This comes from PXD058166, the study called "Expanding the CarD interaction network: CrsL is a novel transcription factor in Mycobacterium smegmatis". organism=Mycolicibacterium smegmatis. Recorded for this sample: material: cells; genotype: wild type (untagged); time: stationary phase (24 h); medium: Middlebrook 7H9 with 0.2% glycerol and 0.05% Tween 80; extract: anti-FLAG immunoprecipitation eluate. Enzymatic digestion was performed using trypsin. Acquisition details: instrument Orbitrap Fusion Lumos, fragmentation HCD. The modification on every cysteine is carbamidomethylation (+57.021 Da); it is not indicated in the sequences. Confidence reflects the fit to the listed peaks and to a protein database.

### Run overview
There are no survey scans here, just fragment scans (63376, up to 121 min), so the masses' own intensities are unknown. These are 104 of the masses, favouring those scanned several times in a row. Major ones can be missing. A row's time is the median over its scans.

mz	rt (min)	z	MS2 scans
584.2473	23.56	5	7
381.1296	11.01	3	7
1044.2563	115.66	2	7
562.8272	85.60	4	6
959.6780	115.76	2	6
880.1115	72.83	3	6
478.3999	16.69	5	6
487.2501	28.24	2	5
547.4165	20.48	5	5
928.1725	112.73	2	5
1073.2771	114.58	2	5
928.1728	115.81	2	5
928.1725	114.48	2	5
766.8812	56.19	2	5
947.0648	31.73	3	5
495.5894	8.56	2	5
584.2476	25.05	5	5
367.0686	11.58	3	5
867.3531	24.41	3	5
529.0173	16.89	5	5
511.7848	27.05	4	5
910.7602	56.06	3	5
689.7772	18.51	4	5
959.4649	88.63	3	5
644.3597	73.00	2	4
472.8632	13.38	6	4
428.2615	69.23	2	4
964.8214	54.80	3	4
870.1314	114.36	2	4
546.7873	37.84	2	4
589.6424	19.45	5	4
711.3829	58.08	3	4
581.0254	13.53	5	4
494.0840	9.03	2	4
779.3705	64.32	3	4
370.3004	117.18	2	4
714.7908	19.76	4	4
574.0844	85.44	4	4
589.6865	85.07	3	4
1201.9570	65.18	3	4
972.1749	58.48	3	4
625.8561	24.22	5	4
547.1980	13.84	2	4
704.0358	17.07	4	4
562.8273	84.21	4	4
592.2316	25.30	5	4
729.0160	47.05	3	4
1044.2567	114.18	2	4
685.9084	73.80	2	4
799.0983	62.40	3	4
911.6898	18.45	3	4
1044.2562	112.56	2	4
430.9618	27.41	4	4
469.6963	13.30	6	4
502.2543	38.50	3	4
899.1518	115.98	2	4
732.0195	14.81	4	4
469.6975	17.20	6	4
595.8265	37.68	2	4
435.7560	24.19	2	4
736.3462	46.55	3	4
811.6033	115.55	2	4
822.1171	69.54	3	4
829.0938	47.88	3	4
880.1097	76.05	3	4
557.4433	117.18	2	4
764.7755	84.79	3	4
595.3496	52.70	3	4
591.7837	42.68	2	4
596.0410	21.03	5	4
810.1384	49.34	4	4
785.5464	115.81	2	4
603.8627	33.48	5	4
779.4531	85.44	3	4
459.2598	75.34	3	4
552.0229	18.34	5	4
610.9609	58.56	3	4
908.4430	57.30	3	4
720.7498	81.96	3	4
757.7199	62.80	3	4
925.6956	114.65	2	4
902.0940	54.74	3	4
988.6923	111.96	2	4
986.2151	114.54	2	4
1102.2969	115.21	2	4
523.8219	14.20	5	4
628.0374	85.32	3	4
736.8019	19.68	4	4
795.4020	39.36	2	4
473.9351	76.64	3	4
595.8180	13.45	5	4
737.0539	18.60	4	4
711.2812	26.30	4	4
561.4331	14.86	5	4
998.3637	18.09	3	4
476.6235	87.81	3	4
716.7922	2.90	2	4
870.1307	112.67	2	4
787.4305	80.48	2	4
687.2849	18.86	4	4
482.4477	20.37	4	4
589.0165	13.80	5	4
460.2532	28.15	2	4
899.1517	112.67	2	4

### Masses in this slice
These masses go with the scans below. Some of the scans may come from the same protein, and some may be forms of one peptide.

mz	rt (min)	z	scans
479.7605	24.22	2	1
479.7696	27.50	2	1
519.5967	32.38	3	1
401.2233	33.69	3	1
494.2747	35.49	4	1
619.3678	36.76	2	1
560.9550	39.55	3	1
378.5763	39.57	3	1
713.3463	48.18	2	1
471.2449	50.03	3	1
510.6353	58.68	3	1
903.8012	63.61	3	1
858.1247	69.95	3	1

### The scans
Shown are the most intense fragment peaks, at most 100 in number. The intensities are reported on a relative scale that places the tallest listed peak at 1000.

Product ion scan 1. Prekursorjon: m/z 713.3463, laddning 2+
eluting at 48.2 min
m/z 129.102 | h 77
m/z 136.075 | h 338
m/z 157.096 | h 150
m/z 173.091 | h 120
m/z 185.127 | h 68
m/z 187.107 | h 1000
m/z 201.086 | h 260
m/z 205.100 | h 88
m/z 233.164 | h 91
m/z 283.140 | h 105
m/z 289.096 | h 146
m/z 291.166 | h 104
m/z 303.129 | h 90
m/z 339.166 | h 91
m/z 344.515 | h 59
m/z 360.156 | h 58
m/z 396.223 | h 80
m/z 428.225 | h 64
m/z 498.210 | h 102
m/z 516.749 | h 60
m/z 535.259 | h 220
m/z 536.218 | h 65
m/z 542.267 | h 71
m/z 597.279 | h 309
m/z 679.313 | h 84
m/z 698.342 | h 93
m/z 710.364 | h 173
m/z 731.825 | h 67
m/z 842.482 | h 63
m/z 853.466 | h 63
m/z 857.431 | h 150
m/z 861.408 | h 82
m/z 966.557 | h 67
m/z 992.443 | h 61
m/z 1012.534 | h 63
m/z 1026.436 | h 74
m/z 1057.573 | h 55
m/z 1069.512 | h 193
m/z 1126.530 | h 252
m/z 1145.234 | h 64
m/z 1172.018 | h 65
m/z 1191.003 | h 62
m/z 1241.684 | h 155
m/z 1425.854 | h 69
Peak annotations:
498.210	y3
597.279	y4
710.364	y5
857.431	y6
1069.512	y8
535.259	y8^2
1126.530	y9
201.086	b2
339.166	b4-H2O
173.091	a2
360.156	int(PDF)
136.075	immonium Y
Best candidate: EAVGPDFIVCYR (prob. 99%)
Source protein: 2,4-dienoyl-coA reductase (MSMEG_5124, A0R2I2)

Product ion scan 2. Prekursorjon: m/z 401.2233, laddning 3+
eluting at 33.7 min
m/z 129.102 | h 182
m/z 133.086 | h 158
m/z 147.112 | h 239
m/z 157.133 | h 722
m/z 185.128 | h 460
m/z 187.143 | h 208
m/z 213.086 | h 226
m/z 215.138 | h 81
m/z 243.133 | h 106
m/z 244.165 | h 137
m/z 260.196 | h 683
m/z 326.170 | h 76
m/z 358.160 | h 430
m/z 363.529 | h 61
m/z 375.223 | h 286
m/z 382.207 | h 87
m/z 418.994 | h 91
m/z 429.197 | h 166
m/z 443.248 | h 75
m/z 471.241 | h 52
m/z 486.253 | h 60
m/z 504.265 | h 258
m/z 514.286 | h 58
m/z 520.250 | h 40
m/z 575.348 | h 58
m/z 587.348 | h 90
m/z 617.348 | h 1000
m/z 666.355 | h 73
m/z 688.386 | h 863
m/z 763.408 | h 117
Peak annotations:
147.112	y1
244.165	y2
666.355	y6
763.408	y7
382.207	y7^2
363.529	y10^3
326.170	b3
129.102	y1-H2O
Best candidate: LPDIPGIDHPK (prob. 90%)
Source protein: 2,4-dienoyl-coA reductase (MSMEG_5124, A0R2I2)
Likely also present: LALEDLK [z=2] - b2 185.128, y2 260.196, y3 375.223, y4 504.265, y5 617.348, y6 688.386

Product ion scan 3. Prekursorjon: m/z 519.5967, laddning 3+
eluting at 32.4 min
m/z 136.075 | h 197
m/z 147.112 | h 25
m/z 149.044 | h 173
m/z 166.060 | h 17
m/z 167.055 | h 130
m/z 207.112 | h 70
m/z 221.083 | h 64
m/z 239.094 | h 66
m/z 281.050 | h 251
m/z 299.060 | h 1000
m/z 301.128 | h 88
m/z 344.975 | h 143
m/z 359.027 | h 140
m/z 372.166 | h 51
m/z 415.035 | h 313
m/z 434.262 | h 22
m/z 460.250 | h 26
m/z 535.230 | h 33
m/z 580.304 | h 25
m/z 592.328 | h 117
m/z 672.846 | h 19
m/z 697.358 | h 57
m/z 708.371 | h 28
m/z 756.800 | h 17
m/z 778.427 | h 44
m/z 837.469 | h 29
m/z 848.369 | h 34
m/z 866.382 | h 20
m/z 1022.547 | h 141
Peak annotations:
147.112	y1
434.262	y4
592.328	y6
778.427	y8
1022.547	y10
580.304	y11^2
697.358	y13^2
535.230	b4
866.382	b7
848.369	b7-H2O
207.112	a2
372.166	int(AYH)
136.075	immonium Y
Best candidate: YAYHPFSVSASSIK (prob. 99%)
Source protein: 2,4-dienoyl-coA reductase (MSMEG_5124, A0R2I2)

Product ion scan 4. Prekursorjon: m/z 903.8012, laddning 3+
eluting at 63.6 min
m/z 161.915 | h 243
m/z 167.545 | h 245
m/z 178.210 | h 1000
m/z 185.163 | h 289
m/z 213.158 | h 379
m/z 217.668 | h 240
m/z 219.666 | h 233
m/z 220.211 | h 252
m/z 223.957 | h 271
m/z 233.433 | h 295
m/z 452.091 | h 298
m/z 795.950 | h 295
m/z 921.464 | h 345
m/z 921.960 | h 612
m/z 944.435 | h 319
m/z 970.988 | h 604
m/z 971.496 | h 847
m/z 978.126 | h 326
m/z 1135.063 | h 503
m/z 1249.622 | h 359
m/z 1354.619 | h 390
Peak annotations:
921.464	y16^2
970.988	y17^2
1135.063	y20^2
213.158	b2
185.163	a2
921.960	y16^2+i
971.496	y17^2+i
Best candidate: VLEVDNVVICAGQEPVRDLEDALR (prob. 60%); or anything else (prob. 40%)
Source protein: 2,4-dienoyl-coA reductase (MSMEG_5124, A0R2I2), if the peptide is right

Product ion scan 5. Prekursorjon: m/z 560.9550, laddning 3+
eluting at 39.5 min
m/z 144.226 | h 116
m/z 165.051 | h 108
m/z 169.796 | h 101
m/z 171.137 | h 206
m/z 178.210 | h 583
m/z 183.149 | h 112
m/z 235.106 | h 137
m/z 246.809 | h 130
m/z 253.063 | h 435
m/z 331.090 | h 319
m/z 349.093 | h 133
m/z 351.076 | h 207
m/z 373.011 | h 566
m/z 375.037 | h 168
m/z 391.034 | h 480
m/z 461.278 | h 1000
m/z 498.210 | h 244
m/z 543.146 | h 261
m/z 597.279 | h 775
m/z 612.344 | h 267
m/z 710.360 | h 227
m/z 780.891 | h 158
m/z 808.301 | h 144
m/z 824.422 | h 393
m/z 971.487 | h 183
Relative to scan 1, the neutral mass is about 255.17 Da heavier. The peaks in common include that scan's y3, y4 and y5.
Peak annotations:
498.210	y3
597.279	y4
710.360	y5
612.344	b6
824.422	b8
971.487	b9
Best candidate: VREAVGPDFIVCYR (prob. 90%)
Source protein: 2,4-dienoyl-coA reductase (MSMEG_5124, A0R2I2)

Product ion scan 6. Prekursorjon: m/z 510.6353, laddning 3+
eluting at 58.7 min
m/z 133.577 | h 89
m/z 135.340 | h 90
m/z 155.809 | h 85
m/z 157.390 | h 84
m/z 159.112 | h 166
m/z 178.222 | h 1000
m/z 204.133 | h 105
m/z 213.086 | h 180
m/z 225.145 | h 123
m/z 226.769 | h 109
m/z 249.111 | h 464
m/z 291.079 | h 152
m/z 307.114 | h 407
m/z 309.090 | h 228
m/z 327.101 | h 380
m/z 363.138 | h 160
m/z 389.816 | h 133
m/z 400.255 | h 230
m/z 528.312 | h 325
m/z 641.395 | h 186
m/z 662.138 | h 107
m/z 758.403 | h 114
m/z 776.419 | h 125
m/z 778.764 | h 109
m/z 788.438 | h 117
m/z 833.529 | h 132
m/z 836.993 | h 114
Peak annotations:
204.133	y2
400.255	y4
528.312	y6
641.395	y7
776.419	b7
758.403	b7-H2O
Best candidate: VLTYAEVILGAPVGK (prob. 90%)
Source protein: 2,4-dienoyl-coA reductase (MSMEG_5124, A0R2I2)

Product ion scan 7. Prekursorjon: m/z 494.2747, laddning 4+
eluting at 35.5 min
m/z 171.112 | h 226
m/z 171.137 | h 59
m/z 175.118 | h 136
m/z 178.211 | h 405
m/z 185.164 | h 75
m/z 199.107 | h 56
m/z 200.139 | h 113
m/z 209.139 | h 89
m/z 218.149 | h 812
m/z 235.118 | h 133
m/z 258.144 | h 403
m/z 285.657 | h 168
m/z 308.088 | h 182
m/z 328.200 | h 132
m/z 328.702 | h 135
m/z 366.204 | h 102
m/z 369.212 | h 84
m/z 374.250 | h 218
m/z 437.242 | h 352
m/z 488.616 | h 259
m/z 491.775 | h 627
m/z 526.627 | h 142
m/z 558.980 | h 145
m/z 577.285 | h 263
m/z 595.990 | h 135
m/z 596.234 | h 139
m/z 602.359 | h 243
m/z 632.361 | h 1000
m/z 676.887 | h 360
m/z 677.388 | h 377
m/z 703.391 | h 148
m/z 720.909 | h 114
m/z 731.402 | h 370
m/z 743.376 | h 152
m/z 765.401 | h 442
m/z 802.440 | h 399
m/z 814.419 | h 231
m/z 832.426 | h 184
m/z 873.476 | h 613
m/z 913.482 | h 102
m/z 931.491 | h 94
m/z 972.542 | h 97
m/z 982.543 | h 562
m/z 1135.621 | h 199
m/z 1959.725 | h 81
Peak annotations:
175.118	y1
374.250	y3
602.359	y5
731.402	y6
366.204	y6^2
802.440	y7
873.476	y8
437.242	y8^2
972.542	y9
720.909	y15^2
526.627	y16^3
558.980	y17^3
171.112	b2
931.491	b10
913.482	b10-H2O
Best candidate: GIEPHVIGGAAVAAELDAKR (prob. 99%)
Source protein: 2,4-dienoyl-coA reductase (MSMEG_5124, A0R2I2)

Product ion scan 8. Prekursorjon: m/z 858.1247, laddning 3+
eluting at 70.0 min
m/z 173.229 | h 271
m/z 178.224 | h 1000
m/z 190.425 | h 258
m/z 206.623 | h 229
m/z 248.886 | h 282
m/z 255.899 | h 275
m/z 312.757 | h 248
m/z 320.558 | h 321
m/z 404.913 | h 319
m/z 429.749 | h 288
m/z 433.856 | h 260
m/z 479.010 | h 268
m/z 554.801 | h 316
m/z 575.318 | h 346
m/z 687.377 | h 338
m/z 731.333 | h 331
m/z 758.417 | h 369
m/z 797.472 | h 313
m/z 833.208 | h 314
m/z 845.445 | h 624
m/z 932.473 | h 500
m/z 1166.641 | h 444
Peak annotations:
687.377	y6
758.417	y7
845.445	y8
932.473	y9
797.472	b8
1166.641	b12
Best candidate: VPTIVTSVPNSAFVDISSAVAENVR (prob. 90%)
Source protein: 2,4-dienoyl-coA reductase (MSMEG_5124, A0R2I2)

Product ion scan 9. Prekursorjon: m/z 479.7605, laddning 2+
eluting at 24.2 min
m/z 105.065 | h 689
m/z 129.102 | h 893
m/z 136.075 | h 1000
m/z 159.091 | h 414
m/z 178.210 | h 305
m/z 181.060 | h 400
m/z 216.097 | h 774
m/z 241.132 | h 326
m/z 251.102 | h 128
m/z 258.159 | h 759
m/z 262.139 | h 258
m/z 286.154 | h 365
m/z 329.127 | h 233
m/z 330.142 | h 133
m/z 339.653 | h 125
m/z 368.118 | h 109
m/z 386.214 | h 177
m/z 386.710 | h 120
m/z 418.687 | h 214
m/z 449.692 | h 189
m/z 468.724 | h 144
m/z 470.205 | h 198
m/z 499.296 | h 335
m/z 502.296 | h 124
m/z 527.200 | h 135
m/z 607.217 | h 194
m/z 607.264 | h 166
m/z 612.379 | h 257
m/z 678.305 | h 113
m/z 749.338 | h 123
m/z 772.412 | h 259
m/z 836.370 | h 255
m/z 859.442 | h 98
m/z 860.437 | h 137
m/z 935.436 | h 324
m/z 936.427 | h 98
Peak annotations:
386.214	y3
499.296	y4
612.379	y5
772.412	y6
386.710	y6^2
859.442	y7
329.127	b3-H2O
Best candidate: VSCLLNPR (prob. 90%)
Source protein: 2,4-dienoyl-coA reductase (MSMEG_5124, A0R2I2)

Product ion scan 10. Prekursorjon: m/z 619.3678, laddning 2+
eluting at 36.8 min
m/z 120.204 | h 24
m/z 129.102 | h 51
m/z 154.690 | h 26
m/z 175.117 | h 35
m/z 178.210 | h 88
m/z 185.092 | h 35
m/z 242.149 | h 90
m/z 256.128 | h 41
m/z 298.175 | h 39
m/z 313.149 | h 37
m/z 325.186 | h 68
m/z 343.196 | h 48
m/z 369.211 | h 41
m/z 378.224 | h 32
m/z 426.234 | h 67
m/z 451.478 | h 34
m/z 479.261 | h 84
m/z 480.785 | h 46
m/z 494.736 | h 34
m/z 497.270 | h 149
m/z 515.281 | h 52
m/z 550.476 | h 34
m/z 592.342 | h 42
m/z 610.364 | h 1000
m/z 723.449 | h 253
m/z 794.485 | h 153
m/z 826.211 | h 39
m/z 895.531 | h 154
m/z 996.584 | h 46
Peak annotations:
175.117	y1
610.364	y6
723.449	y7
794.485	y8
895.531	y9
996.584	y10
242.149	b3
343.196	b4
515.281	b6
325.186	b4-H2O
426.234	b5-H2O
497.270	b6-H2O
Best candidate: GALTTALPAPAVR (prob. 99%)
Source protein: 2,4-dienoyl-coA reductase (MSMEG_5124, A0R2I2)

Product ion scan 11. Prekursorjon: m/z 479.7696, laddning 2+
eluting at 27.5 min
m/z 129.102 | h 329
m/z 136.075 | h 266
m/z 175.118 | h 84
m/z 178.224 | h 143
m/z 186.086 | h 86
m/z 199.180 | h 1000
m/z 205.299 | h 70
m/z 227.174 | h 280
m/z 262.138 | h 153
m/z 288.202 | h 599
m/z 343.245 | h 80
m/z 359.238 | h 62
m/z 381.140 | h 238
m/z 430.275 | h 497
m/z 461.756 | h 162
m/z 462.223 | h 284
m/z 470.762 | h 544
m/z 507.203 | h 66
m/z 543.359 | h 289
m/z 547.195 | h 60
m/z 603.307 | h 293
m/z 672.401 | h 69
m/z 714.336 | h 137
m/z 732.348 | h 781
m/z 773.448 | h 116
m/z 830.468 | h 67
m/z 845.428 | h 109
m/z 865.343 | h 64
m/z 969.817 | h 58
Peak annotations:
288.202	y2
359.238	y3
430.275	y4
543.359	y5
672.401	y6
773.448	y7
830.468	y8
186.086	b2
470.762	parent-H2O^2
Best candidate: QGTELAARL (prob. 99%)
Source protein: 2,4-dienoyl-coA reductase (MSMEG_5124, A0R2I2)

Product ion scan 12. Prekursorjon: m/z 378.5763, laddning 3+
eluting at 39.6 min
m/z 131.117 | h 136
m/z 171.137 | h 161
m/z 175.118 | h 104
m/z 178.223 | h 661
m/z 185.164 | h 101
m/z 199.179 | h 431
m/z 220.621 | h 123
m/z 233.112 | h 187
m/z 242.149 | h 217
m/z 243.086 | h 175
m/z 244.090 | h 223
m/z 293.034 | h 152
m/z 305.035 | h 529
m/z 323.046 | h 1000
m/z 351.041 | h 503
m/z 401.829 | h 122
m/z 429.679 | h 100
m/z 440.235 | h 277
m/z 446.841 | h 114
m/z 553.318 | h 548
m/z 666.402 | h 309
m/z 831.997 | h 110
Peak annotations:
175.118	y1
440.235	y4
220.621	y4^2
553.318	y5
666.402	y6
199.179	a2
Best candidate: ILLQILHAGR (prob. 90%)
Source protein: 2,4-dienoyl-coA reductase (MSMEG_5124, A0R2I2)

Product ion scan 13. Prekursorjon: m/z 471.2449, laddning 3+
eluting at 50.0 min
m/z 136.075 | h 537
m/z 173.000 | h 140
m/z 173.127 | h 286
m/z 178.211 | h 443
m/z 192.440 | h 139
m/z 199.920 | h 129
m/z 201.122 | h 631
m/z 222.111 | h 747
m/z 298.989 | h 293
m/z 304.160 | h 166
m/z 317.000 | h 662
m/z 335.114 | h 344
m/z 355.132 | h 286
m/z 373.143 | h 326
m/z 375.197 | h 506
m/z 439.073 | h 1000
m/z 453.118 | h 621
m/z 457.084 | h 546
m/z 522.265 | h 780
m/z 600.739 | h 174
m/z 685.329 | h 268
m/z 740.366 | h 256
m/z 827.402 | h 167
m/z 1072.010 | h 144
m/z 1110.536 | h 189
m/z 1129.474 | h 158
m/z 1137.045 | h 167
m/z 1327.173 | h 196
Peak annotations:
304.160	y2
375.197	y3
522.265	y4
685.329	y5
827.402	y7
201.122	a2
136.075	immonium Y
Best candidate: DIDKLAAYFAER (prob. 90%)
Source protein: 2,4-dienoyl-coA reductase (MSMEG_5124, A0R2I2)

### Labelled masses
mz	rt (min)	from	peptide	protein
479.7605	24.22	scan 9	VSCLLNPR	2,4-dienoyl-coA reductase (A0R2I2)
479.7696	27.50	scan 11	QGTELAARL	2,4-dienoyl-coA reductase (A0R2I2)
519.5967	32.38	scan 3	YAYHPFSVSASSIK	2,4-dienoyl-coA reductase (A0R2I2)
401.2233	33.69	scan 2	LPDIPGIDHPK	2,4-dienoyl-coA reductase (A0R2I2)
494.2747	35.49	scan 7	GIEPHVIGGAAVAAELDAKR	2,4-dienoyl-coA reductase (A0R2I2)
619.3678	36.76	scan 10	GALTTALPAPAVR	2,4-dienoyl-coA reductase (A0R2I2)
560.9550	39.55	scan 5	VREAVGPDFIVCYR	2,4-dienoyl-coA reductase (A0R2I2)
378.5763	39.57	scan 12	ILLQILHAGR	2,4-dienoyl-coA reductase (A0R2I2)
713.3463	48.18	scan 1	EAVGPDFIVCYR	2,4-dienoyl-coA reductase (A0R2I2)
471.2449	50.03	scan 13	DIDKLAAYFAER	2,4-dienoyl-coA reductase (A0R2I2)
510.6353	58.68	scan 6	VLTYAEVILGAPVGK	2,4-dienoyl-coA reductase (A0R2I2)
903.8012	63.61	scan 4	VLEVDNVVICAGQEPVRDLEDALR (uncertain)	2,4-dienoyl-coA reductase (A0R2I2), if the peptide is right
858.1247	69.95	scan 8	VPTIVTSVPNSAFVDISSAVAENVR	2,4-dienoyl-coA reductase (A0R2I2)

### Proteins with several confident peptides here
- Scans 1, 2, 3, 5, 6, 7, 8, 9, 10, 11, 12 and 13: 12 peptides of 2,4-dienoyl-coA reductase (MSMEG_5124, A0R2I2). These scans cover residues 36-47, 98-121, 202-215, 257-281, 352-359, 470-495, 540-552, 640-659 and 663-671 of its 671 residues. Scan 4 may belong here too.